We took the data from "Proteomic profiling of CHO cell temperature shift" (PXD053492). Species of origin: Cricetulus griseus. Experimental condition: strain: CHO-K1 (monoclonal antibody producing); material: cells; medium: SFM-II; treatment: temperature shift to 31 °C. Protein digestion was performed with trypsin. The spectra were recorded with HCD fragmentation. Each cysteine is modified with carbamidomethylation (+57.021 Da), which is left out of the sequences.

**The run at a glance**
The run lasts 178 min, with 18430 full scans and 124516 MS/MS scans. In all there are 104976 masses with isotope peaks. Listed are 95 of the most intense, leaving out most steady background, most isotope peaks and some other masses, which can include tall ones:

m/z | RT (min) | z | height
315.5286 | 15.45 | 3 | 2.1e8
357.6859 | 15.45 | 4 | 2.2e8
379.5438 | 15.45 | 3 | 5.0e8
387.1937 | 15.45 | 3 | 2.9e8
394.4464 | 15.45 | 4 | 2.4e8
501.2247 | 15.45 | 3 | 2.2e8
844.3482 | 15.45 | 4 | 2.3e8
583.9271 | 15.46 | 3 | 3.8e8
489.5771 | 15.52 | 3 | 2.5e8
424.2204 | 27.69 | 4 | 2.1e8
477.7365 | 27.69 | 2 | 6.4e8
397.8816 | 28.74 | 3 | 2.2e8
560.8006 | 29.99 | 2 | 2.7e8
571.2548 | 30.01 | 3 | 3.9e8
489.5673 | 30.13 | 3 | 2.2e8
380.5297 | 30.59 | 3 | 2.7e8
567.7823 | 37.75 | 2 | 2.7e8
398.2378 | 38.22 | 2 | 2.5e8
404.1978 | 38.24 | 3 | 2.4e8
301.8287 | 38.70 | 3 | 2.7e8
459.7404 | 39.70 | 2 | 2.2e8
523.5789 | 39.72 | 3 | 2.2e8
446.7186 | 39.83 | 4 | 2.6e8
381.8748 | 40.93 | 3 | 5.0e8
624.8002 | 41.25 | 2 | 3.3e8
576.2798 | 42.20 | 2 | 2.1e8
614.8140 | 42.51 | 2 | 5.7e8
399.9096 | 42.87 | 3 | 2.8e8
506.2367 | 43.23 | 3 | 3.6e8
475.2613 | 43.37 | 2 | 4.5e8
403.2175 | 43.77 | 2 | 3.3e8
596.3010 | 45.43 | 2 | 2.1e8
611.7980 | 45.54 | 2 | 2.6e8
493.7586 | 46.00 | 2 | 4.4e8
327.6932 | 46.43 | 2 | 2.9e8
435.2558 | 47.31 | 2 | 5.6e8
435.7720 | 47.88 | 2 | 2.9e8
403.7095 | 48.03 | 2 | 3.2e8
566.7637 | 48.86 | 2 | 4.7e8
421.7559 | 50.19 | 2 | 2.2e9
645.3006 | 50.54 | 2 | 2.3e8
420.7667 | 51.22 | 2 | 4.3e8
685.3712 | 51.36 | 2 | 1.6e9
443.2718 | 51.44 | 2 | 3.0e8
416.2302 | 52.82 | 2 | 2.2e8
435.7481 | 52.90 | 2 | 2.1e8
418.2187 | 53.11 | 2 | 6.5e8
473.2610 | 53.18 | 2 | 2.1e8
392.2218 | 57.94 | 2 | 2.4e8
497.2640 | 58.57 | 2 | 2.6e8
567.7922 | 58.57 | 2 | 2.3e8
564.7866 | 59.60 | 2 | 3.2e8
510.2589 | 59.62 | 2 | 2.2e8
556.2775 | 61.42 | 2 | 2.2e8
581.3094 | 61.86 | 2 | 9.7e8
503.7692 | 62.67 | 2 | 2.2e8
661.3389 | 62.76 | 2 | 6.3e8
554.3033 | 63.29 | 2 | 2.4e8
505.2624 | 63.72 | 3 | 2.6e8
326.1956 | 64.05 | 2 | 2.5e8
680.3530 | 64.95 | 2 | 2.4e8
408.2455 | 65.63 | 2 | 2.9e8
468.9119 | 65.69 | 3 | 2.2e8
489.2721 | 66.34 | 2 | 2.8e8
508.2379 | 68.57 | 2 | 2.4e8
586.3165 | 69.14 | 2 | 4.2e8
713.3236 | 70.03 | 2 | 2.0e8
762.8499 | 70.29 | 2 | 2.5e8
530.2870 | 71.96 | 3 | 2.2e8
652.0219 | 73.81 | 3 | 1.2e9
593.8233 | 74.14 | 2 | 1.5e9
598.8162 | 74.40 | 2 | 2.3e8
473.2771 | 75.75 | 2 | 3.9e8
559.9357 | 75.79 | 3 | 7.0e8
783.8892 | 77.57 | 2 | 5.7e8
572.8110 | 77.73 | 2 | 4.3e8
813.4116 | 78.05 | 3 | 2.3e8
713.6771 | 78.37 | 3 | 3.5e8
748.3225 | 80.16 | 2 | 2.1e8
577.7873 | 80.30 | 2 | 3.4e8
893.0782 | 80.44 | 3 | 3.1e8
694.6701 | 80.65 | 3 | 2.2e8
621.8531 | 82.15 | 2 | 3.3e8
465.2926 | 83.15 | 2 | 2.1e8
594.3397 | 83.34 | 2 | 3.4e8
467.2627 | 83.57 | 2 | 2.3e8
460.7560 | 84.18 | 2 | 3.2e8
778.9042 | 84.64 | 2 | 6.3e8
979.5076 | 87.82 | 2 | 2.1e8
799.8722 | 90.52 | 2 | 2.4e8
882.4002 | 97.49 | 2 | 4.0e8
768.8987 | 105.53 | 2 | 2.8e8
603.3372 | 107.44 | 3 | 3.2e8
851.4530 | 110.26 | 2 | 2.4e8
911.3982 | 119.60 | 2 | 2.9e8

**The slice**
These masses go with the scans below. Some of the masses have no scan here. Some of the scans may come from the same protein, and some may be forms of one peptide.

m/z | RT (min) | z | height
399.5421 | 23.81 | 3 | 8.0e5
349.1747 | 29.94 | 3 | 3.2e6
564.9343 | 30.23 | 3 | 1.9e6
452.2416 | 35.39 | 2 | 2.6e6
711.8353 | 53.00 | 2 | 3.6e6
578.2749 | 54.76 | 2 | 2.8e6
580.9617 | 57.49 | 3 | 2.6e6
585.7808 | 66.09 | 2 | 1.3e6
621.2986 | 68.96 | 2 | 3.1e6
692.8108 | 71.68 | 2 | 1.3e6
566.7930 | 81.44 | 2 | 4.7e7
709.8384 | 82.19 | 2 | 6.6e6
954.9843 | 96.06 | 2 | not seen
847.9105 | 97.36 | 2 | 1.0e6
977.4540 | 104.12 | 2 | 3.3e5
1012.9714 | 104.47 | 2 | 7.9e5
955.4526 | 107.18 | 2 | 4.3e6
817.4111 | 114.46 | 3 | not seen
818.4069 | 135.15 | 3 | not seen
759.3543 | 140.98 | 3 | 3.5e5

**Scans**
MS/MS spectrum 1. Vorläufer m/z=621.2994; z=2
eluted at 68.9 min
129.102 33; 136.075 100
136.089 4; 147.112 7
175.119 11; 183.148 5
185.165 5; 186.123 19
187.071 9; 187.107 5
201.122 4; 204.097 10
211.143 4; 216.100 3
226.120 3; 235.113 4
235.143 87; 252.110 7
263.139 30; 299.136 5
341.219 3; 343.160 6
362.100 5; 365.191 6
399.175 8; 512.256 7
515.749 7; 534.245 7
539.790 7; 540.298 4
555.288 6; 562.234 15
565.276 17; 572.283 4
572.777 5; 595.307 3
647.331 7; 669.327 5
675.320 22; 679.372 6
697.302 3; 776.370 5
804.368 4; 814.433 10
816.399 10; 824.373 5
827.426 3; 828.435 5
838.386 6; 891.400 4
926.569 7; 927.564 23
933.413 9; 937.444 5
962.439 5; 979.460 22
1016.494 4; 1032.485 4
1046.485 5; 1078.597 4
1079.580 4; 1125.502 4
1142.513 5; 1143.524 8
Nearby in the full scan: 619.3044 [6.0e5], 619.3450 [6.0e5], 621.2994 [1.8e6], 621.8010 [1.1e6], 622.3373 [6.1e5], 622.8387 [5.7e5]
Assignment: VYYFNHITNA
Est. probability: 0.99
Ions assigned:
- y2, 204.097
- y5, 555.288
- y6, 669.327
- y7, 816.399
- y8, 979.460
- y9, 1142.513
- b2, 263.139
- b6, 824.373
- b7, 937.444
- y2-NH3, 187.071
- y8-NH3, 962.439
- y9-NH3, 1125.502
- a2, 235.143
- int NH, 252.110
- int NHI, 365.191
- int FNH, 399.175
- int FNHI, 512.256
- immonium Y, 136.075

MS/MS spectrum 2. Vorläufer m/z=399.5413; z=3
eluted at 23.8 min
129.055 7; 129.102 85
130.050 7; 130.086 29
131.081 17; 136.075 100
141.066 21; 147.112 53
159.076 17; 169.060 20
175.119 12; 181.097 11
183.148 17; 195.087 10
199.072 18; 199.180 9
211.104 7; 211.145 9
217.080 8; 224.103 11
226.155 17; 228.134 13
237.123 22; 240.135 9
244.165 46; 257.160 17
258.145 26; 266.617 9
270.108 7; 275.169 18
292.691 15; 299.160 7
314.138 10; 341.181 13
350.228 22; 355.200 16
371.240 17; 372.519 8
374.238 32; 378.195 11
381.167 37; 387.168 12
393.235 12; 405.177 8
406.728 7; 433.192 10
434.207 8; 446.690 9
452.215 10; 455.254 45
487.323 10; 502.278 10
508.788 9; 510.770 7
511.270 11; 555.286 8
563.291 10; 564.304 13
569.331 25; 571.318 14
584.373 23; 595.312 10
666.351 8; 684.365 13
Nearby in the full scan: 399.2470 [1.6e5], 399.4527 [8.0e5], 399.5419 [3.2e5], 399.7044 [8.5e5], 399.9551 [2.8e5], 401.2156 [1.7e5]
Assignment: ASEPKDPVEPK
Est. probability: 0.99
Ions assigned:
- y1, 147.112
- y2, 244.165
- y5, 569.331
- y7^2, 406.728
- y8^2, 455.254
- y10^2, 563.291
- b2, 159.076
- y1-H2O, 129.102
- y1-NH3, 130.086
- y2-H2O, 226.155
- y3-H2O, 355.200
- y9-H2O^2, 510.770
- b2-H2O, 141.066
- b3-H2O, 270.108
- a2, 131.081
- int PKD, 341.181

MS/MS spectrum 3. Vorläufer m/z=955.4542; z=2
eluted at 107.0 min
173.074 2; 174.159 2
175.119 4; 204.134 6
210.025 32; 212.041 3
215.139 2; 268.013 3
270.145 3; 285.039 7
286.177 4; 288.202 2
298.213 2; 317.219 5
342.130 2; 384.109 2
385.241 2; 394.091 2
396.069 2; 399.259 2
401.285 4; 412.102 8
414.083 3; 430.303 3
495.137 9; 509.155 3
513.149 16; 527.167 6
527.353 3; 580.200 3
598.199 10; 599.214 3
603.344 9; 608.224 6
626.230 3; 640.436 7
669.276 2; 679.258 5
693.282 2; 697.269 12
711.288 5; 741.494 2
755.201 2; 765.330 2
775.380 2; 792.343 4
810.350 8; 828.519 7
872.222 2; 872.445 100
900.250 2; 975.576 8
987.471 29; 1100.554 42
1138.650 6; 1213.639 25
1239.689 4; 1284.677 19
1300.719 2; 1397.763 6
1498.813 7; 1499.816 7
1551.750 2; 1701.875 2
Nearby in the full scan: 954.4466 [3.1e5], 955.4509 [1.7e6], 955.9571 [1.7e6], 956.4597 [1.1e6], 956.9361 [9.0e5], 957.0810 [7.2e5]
Assignment: not identified

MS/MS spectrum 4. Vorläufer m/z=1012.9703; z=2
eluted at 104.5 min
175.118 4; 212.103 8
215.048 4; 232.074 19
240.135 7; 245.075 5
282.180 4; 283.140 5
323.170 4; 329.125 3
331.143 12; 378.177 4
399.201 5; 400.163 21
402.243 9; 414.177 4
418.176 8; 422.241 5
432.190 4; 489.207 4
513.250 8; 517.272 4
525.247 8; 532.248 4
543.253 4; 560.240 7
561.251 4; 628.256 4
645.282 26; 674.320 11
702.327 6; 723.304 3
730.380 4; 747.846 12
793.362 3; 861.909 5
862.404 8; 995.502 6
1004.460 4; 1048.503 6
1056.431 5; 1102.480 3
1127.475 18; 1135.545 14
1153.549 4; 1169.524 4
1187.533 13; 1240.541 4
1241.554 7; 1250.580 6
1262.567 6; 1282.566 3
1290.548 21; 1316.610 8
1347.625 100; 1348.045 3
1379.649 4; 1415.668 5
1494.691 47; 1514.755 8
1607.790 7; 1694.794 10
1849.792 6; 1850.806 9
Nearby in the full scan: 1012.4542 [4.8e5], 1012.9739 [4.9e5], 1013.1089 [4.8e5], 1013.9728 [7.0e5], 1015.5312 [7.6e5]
Assignment: ACVSIFPDSGNFNVDNIR
Est. probability: 0.99
Ions assigned:
- y1, 175.118
- y3, 402.243
- y4, 517.272
- y6, 730.380
- y9, 1048.503
- y10, 1135.545
- y11, 1250.580
- y12, 1347.625
- y12^2, 674.320
- y13, 1494.691
- y13^2, 747.846
- y14, 1607.790
- y15, 1694.794
- b2, 232.074
- b3, 331.143
- b4, 418.176
- b17, 1850.806
- b4-H2O, 400.163
- b5-H2O, 513.250
- prec-NH3^2, 1004.460

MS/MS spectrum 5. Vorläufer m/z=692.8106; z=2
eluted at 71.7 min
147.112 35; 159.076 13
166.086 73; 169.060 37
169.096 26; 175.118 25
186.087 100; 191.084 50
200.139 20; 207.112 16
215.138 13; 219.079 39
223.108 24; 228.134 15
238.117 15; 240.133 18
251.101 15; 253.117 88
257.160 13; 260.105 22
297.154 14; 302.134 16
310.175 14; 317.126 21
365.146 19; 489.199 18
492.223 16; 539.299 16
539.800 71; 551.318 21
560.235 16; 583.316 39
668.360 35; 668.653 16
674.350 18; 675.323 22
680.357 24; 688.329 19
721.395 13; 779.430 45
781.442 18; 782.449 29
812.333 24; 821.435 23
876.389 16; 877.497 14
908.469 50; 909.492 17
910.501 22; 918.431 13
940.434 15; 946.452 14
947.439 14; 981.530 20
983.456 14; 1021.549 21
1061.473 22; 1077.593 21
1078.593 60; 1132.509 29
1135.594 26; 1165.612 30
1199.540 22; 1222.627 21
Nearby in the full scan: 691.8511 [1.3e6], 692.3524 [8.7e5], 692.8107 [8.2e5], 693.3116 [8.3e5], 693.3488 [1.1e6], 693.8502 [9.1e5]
Assignment: GQMQKPFEDASF
Est. probability: 0.99
Ions assigned:
- y1, 166.086
- y2, 253.117
- y7, 812.333
- y8, 940.434
- y10, 1199.540
- b2, 186.087
- b3, 317.126
- b8, 946.452
- b9, 1061.473
- b10, 1132.509
- b2-NH3, 169.060
- int PFED, 489.199
- int PFEDA, 560.235

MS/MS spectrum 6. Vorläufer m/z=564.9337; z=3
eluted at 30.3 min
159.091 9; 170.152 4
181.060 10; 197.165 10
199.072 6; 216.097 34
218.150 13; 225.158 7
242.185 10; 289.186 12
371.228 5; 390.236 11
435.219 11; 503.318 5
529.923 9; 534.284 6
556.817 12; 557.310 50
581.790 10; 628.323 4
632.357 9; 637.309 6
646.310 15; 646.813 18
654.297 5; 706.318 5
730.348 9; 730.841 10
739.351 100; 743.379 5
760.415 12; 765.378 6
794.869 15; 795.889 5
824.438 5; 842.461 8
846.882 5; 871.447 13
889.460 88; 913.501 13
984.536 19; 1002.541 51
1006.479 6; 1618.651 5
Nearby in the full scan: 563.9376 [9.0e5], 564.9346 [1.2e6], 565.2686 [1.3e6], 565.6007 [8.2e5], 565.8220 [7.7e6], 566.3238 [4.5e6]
Assignment: SQWERPSGGSSVGGSSK
Est. probability: 0.90
Ions assigned:
- y5, 435.219
- y6, 534.284
- y9, 765.378
- y12, 1006.479
- y13^2, 581.790
- y14^2, 646.310
- y15^2, 739.351
- b2, 216.097
- y14-H2O^2, 637.309
- y15-H2O^2, 730.348
- y15-NH3^2, 730.841
- y16-NH3^2, 794.869
- b2-NH3, 199.072
- immonium W, 159.091
- y14^2 13C, 646.813

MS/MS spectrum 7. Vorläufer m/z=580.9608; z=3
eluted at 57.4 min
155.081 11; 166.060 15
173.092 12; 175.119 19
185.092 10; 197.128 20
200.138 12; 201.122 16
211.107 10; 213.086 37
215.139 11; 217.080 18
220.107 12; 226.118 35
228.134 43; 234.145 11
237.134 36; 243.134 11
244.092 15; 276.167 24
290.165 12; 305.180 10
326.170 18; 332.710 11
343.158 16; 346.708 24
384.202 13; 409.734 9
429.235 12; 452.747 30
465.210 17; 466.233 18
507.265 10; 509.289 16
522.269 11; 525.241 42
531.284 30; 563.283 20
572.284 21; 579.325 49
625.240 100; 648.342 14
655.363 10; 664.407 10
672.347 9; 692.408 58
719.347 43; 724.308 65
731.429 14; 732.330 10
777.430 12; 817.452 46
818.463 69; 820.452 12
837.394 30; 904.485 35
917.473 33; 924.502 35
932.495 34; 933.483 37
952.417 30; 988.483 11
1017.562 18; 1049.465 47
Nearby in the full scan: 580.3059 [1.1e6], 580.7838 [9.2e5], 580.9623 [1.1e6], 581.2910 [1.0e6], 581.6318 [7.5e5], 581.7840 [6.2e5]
Assignment: KAHEILPDLVCCSAK
Est. probability: 0.99
Ions assigned:
- y3, 305.180
- y4, 465.210
- y5, 625.240
- y6, 724.308
- y7, 837.394
- y8, 952.417
- y9, 1049.465
- y9^2, 525.241
- b2, 200.138
- b4, 466.233
- b5, 579.325
- b5^2, 290.165
- b6, 692.408
- b6^2, 346.708
- b8, 904.485
- b8^2, 452.747
- b9, 1017.562
- b9^2, 509.289
- y2-NH3, 201.122
- a6, 664.407
- int PD-CO, 185.092
- int PD, 213.086
- int EI-CO, 215.139
- int EI, 243.134
- int LPD, 326.170

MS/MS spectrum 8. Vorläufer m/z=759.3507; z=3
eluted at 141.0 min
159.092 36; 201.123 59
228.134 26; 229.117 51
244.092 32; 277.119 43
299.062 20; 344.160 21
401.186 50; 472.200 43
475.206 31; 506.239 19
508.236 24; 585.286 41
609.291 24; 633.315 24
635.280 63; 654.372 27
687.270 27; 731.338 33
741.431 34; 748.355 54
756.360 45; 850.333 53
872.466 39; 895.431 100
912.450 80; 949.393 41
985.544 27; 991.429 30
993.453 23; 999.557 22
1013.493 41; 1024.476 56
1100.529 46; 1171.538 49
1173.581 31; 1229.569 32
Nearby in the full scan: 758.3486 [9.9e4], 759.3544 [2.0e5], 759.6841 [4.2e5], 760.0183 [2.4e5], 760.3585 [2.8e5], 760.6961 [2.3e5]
Assignment: EVNEIYDQLFEFLENNMK isolated at M+1
Est. probability: 0.85
Runners-up: EVNEIYDQ(+0.98)LFEFLENNMK (0.10)
Ions assigned, taking the likeliest candidate:
- y4, 506.239
- y5, 635.280
- y7, 895.431
- y8, 1024.476
- y9, 1171.538
- b2, 229.117
- b4, 472.200
- b5, 585.286
- b6, 748.355
- b8, 991.429
- a2, 201.123

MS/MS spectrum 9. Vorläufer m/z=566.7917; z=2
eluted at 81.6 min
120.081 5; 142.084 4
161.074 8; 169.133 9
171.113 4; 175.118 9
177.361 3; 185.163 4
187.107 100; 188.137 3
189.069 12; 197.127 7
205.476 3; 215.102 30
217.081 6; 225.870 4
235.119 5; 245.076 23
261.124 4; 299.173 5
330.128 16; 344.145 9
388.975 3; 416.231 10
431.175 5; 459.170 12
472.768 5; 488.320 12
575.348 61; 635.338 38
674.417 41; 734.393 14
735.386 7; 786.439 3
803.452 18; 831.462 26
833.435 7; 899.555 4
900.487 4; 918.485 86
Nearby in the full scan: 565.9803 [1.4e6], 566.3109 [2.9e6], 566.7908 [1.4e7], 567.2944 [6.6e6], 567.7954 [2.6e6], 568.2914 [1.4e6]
Assignment: DVDEVSSLIR
Est. probability: 0.99
Ions assigned:
- y1, 175.118
- y4, 488.320
- y5, 575.348
- y6, 674.417
- y7, 803.452
- y8, 918.485
- b2, 215.102
- b3, 330.128
- b4, 459.170
- y7-NH3, 786.439
- a2, 187.107
- a4, 431.175
- int DE-CO, 217.081
- int DE, 245.076
- int VDE, 344.145

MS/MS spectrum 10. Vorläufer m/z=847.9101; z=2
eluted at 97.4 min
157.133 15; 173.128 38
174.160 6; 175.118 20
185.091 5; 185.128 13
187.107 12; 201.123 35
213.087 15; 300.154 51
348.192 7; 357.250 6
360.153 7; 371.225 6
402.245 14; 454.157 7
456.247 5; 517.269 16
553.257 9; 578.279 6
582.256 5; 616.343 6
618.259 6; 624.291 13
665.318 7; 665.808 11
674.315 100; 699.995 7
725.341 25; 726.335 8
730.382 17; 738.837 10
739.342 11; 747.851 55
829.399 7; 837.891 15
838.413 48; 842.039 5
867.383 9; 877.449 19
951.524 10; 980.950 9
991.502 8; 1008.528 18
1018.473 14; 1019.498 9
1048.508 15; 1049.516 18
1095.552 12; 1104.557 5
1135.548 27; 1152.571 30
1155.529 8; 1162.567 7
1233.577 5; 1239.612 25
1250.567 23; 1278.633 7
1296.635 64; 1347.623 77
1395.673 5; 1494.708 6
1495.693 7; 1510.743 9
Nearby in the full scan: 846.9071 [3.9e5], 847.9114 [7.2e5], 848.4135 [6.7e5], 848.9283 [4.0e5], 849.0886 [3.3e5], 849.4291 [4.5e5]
Against scan 4, this peptide measures about 330.12 Da lighter. The peaks in common include that scan's y6, y9, y10, y11, y12, y12^2, y13 and y13^2.
Assignment: SIFPDSGNFNVDNIR
Est. probability: 0.99
Ions assigned:
- y1, 175.118
- y3, 402.245
- y4, 517.269
- y5, 616.343
- y6, 730.382
- y7, 877.449
- y8, 991.502
- y9, 1048.508
- y10, 1135.548
- y11, 1250.567
- y12, 1347.623
- y12^2, 674.315
- y13, 1494.708
- y13^2, 747.851
- b2, 201.123
- b3, 348.192
- y12-H2O^2, 665.318
- y12-NH3^2, 665.808
- y13-H2O^2, 738.837
- y13-NH3^2, 739.342
- a2, 173.128
- int PD-CO, 185.091
- int PD, 213.087
- int FPD, 360.153
- y9 13C, 1049.516

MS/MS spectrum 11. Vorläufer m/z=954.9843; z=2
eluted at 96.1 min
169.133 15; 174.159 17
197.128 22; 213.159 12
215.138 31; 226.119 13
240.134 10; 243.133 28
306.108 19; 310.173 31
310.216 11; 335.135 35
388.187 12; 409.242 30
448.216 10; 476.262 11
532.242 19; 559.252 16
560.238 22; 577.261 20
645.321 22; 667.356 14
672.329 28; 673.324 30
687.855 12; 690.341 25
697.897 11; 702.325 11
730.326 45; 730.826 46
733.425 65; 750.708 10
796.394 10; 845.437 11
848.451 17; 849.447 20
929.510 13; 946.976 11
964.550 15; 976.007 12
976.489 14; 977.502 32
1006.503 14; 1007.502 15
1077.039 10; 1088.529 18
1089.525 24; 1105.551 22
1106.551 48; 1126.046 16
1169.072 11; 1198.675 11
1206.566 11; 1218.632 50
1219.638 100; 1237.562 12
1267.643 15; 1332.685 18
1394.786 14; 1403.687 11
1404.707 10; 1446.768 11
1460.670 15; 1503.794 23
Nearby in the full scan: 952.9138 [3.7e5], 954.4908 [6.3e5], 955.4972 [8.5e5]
Assignment: ELYGNILQEDPQVVYK isolated at M+1
Est. probability: 0.65
Runners-up: ELYGNILQ(+0.98)EDPQVVYK (0.20)
Ions assigned, taking the likeliest candidate:
- y2, 310.173
- y3, 409.242
- y6, 733.425
- y7, 848.451
- y8, 977.502
- y9, 1105.551
- y10, 1218.632
- b2, 243.133
- b5, 577.261
- b6, 690.341
- y9-NH3, 1088.529
- b3-H2O, 388.187
- b5-H2O, 559.252
- b5-NH3, 560.238
- b6-H2O, 672.329
- b6-NH3, 673.324
- a2, 215.138
- int YGN, 335.135
- int LYGN, 448.216
- y7 13C, 849.447
- y9-NH3 13C, 1089.525
- y9 13C, 1106.551
- y10 13C, 1219.638

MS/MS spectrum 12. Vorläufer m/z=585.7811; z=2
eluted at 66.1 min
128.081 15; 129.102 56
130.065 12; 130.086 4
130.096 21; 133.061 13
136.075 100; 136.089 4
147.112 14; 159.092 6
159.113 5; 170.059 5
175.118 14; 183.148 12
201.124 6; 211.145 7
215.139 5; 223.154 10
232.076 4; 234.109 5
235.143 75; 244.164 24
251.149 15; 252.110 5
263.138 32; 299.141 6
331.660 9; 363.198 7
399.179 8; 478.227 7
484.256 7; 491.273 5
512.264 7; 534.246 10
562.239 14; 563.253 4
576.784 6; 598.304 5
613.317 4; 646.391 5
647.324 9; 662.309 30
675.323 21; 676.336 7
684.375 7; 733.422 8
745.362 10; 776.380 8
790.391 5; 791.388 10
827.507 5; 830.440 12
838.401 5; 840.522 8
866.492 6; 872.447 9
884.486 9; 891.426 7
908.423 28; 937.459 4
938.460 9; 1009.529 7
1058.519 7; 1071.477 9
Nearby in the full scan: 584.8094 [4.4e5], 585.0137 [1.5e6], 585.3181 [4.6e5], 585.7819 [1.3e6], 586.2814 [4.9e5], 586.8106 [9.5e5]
Relative to scan 1, the neutral mass is about 71.04 Da lighter. Shared peaks include that scan's b2 and b7. Shifted by that mass: scan 1's y2 to 133.061 (y1 here), y5 to 484.256 (y4 here), y6 to 598.304 (y5 here), y7 to 745.362 (y6 here), y8 to 908.423 (y7 here).
Assignment: VYYFNHITN
Est. probability: 0.99
Ions assigned:
- y1, 133.061
- y2, 234.109
- y4, 484.256
- y5, 598.304
- y6, 745.362
- y7, 908.423
- y8, 1071.477
- b2, 263.138
- b7, 937.459
- a2, 235.143
- prec-H2O^2, 576.784
- int FNH, 399.179
- int FNHI, 512.264
- int YFNH, 562.239
- immonium Y, 136.075

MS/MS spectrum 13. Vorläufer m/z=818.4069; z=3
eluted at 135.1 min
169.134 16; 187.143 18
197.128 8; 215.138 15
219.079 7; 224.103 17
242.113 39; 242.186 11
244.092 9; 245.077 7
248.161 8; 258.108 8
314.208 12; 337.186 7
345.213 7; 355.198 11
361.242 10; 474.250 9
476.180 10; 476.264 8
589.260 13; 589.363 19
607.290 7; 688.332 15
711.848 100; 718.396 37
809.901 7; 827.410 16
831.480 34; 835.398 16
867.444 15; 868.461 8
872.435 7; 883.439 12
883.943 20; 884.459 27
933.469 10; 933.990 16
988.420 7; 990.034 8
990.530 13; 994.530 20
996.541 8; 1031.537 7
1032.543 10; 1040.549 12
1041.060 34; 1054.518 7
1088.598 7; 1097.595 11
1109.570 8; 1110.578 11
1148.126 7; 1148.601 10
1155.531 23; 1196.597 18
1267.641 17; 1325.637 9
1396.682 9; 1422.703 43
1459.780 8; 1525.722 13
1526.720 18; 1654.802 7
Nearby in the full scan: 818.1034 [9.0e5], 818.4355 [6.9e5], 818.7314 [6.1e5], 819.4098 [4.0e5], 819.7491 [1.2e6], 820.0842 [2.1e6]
Assignment: SMEQIVFPVPGICQFLTEETK
Est. probability: 0.99
Ions assigned:
- y2, 248.161
- y5, 607.290
- y7, 867.444
- y9, 1155.531
- y11, 1325.637
- y12, 1422.703
- y12^2, 711.848
- y14^2, 809.901
- y15^2, 883.439
- b2, 219.079
- b4, 476.180
- b5, 589.260
- b6, 688.332
- b7, 835.398
- y15^2 13C, 883.943
Apparently also in the isolation window: GTTITLVLKEEASDYLELDTIK/3 at m/z 818.10, with y3 361.242, y6 718.396, y7 831.480, y9 1109.570, y10 1196.597, y11 1267.641, y12 1396.682, y13 1525.722

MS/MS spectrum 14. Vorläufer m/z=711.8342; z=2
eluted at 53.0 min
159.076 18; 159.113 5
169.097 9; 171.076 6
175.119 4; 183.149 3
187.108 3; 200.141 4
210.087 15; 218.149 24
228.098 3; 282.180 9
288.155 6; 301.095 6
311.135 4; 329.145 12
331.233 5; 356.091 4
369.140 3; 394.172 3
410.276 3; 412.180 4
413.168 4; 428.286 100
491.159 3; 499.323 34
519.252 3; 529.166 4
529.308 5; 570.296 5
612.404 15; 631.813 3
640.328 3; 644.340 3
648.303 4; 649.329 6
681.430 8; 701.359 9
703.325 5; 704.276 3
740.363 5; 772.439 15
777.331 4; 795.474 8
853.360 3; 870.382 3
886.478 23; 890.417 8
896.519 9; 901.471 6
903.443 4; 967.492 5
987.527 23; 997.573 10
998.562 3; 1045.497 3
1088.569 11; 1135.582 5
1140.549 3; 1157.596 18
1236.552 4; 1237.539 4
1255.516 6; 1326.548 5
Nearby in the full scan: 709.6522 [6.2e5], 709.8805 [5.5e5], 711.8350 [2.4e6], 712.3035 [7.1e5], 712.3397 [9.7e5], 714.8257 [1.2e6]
Assignment: SVSCVLEESEQR
Est. probability: 0.90
Ions assigned:
- y1, 175.119
- y4, 519.252
- y6, 777.331
- y7, 890.417
- y10, 1236.552
- b2, 187.108
- b2-H2O, 169.097
- a2, 159.113
Apparently also in the isolation window: SSSGSEHSTEGSVSLGDGPLSR/3 at m/z 711.66, with y5 529.308, y6 644.340, y7 701.359, y9 901.471

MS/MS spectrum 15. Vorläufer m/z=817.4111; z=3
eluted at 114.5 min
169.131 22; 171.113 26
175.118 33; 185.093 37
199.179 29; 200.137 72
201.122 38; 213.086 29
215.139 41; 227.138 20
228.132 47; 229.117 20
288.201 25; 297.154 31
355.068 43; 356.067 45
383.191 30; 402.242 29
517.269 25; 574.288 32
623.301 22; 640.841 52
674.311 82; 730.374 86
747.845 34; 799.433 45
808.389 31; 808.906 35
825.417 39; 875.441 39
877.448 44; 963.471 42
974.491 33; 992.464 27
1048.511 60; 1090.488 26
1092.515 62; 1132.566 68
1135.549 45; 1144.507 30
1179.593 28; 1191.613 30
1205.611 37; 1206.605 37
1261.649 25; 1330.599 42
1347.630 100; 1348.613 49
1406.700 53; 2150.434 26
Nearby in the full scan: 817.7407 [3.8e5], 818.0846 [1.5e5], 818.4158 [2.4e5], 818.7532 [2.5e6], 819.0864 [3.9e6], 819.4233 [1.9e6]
Relative to scan 4, this peptide measures about 425.29 Da heavier. The peaks in common include that scan's y3, y4, y6, y9, y10, y12, y12^2 and y13^2.
Assignment: LIAQACVSIFPDSGNFNVDNIR
Est. probability: 0.90
Ions assigned:
- y1, 175.118
- y2, 288.201
- y3, 402.242
- y4, 517.269
- y6, 730.374
- y7, 877.448
- y9, 1048.511
- y10, 1135.549
- y12, 1347.630
- y12^2, 674.311
- y13^2, 747.845
- y12-NH3, 1330.599
- b8-H2O, 825.417
- a2, 199.179

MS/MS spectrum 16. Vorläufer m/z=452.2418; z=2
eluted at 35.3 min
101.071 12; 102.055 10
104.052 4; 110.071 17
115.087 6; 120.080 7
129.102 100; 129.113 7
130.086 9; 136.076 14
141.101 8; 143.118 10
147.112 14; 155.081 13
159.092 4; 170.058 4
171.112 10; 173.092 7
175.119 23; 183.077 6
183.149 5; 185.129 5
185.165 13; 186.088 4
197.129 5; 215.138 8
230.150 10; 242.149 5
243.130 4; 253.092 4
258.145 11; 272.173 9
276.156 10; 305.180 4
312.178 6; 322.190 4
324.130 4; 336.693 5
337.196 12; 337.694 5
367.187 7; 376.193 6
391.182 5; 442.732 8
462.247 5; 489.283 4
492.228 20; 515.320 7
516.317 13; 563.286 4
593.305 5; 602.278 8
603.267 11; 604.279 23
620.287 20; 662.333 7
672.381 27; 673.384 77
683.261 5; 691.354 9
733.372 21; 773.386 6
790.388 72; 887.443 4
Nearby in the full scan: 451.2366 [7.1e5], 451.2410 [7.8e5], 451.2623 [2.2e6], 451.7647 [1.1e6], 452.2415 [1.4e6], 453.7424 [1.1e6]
Assignment: LGIQTDEK
Est. probability: 0.99
Ions assigned:
- y1, 147.112
- y2, 276.156
- y3, 391.182
- y4, 492.228
- y5, 620.287
- y6, 733.372
- y6^2, 367.187
- y7, 790.388
- b2, 171.112
- y1-H2O, 129.102
- y1-NH3, 130.086
- y2-H2O, 258.145
- y5-H2O, 602.278
- y5-NH3, 603.267
- a2, 143.118
- immonium Q, 101.071
- immonium E, 102.055

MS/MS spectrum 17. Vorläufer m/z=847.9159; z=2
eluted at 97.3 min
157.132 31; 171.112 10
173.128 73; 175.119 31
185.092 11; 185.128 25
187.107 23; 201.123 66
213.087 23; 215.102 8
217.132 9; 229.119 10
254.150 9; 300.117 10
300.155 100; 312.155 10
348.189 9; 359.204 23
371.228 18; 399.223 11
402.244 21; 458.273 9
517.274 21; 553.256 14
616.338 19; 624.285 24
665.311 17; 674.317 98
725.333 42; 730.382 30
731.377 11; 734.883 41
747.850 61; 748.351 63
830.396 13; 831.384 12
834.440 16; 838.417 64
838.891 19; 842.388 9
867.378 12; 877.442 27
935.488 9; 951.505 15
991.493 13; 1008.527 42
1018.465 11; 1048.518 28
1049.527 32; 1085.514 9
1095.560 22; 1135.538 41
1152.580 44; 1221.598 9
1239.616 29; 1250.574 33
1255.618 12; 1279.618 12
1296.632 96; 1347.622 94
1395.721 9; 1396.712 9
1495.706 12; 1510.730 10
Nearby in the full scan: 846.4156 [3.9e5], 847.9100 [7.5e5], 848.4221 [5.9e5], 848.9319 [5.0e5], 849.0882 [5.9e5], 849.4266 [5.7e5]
Same precursor as scan 10 and at about the same time. Shared peaks include that scan's y7, y8, y9, y10, y11, y12, y12^2 and y13^2.
Assignment: SIFPDSGNFNVDNIR
Est. probability: 0.90
Ions assigned:
- y1, 175.119
- y3, 402.244
- y4, 517.274
- y5, 616.338
- y6, 730.382
- y7, 877.442
- y8, 991.493
- y9, 1048.518
- y10, 1135.538
- y11, 1250.574
- y12, 1347.622
- y12^2, 674.317
- y13^2, 747.850
- b2, 201.123
- b3, 348.189
- y12-H2O^2, 665.311
- a2, 173.128
- prec-H2O^2, 838.891
- int PD-CO, 185.092
- int VD-CO, 187.107
- int PD, 213.087
- int VD, 215.102
- int PDS, 300.117
- y13^2 13C, 748.351
- y9 13C, 1049.527

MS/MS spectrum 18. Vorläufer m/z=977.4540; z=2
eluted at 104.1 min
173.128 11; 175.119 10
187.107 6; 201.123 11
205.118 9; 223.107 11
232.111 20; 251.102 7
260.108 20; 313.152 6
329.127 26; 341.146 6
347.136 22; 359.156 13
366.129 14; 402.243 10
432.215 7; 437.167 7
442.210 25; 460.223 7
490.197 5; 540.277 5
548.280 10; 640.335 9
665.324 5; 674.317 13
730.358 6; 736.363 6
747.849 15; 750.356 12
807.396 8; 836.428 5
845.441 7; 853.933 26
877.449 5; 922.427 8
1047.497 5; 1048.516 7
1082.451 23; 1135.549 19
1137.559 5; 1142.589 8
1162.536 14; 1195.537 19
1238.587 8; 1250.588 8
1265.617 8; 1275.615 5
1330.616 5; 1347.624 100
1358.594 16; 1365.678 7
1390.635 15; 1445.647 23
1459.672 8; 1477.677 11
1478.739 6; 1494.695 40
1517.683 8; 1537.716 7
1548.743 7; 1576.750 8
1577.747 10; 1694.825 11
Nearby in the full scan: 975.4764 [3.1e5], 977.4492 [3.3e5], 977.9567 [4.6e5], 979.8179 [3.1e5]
Compared with scan 4, the neutral mass is about 71.03 Da lighter. Recurring here: that scan's y9, y10, y11, y12, y12^2, y13, y13^2 and y15. Shifted by that mass: scan 4's b3 to 260.108 (b2 here), b4 to 347.136 (b3 here).
Assignment: CVSIFPDSGNFNVDNIR
Est. probability: 0.99
Ions assigned:
- y1, 175.119
- y3, 402.243
- y7, 877.449
- y9, 1048.516
- y10, 1135.549
- y11, 1250.588
- y12, 1347.624
- y12^2, 674.317
- y13, 1494.695
- y13^2, 747.849
- y15, 1694.825
- b2, 260.108
- b3, 347.136
- b4, 460.223
- y12-NH3, 1330.616
- y12-H2O^2, 665.324
- y13-NH3, 1477.677
- b3-H2O, 329.127
- b4-H2O, 442.210
- a2, 232.111
- int SI-CO, 173.128
- int VS, 187.107
- int SI, 201.123

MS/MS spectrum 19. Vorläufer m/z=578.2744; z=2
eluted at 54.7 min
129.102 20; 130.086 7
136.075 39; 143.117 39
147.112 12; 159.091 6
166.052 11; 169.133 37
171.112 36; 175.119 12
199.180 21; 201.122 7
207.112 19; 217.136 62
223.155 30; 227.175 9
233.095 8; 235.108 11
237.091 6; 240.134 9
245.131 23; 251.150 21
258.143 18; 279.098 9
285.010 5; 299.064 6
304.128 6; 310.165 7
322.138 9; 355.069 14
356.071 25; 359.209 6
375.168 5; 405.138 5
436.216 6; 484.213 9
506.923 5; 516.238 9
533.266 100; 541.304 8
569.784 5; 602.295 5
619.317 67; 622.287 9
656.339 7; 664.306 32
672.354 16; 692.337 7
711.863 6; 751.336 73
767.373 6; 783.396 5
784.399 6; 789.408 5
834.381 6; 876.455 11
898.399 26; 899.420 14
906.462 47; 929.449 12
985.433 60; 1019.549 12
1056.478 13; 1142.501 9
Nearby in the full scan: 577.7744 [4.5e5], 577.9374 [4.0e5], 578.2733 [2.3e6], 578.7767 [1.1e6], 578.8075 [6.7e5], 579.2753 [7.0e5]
Assignment: VASFSMPSSSR
Est. probability: 0.99
Ions assigned:
- y1, 175.119
- y4, 436.216
- y5, 533.266
- y6, 664.306
- y7, 751.336
- y8, 898.399
- y9, 985.433
- y10, 1056.478
- b2, 171.112
- b3, 258.143
- y5-NH3, 516.238
- y9-H2O^2, 484.213
- b3-H2O, 240.134
- a2, 143.117
- int SFS-H2O, 304.128
- int SFS, 322.138

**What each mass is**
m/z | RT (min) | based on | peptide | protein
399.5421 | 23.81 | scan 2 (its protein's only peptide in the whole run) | ASEPKDPVEPK | Tdg (rests on one peptide)
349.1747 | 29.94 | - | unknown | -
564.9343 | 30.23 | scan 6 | SQWERPSGGSSVGGSSK | Peptidyl-prolyl cis-trans isomerase (G3H6F2)
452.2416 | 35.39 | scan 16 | LGIQTDEK | Gsr
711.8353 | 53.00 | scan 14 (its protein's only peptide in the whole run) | SVSCVLEESEQR | Parp14 (rests on one peptide)
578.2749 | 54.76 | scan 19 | VASFSMPSSSR | Inositol 1,4,5-trisphosphate receptor (A0A8C2LFY5)
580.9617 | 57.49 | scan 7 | KAHEILPDLVCCSAK | Cct8
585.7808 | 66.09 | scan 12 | VYYFNHITN | Peptidyl-prolyl cis-trans isomerase (G3H6F2)
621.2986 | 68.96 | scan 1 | VYYFNHITNA | Peptidyl-prolyl cis-trans isomerase (G3H6F2)
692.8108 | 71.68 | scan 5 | GQMQKPFEDASF | Peptidyl-prolyl cis-trans isomerase (G3H6F2)
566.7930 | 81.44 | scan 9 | DVDEVSSLIR | Cct8
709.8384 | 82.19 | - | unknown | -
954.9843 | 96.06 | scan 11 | ELYGNILQEDPQVVYK isolated at M+1 (uncertain) | Tamm41
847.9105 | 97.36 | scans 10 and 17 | SIFPDSGNFNVDNIR | Cct8
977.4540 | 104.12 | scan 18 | CVSIFPDSGNFNVDNIR | Cct8
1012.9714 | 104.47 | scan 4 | ACVSIFPDSGNFNVDNIR | Cct8
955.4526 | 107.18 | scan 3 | unknown | -
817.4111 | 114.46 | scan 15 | LIAQACVSIFPDSGNFNVDNIR | Cct8
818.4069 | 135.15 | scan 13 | SMEQIVFPVPGICQFLTEETK | Inositol 1,4,5-trisphosphate receptor (A0A8C2LFY5)
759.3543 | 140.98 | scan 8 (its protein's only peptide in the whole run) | EVNEIYDQLFEFLENNMK isolated at M+1 | Parp14 (rests on one peptide)

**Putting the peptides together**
- Scans 1, 5, 6 and 12: 4 peptides of Peptidyl-prolyl cis-trans isomerase (I79_005909, G3H6F2). These scans cover residues 99-125 and 207-218 of its 242 residues.
- Scans 4, 7, 9, 10, 15, 17 and 18: 6 peptides of T-complex protein 1 subunit theta (Cct8, A0A8C2QC84). These scans cover residues 138-152, 156-165 and 182-203 of its 548 residues.
- Scans 8 and 14: 2 peptides of Poly [ADP-ribose] polymerase (Parp14, A0A9J7FTT6). These scans cover residues 640-657 and 1296-1307 of its 1787 residues.
- Scans 13 and 19: 2 peptides of Inositol 1,4,5-trisphosphate receptor (A0A8C2LFY5). These scans cover residues 1832-1842 and 2133-2153 of its 2672 residues.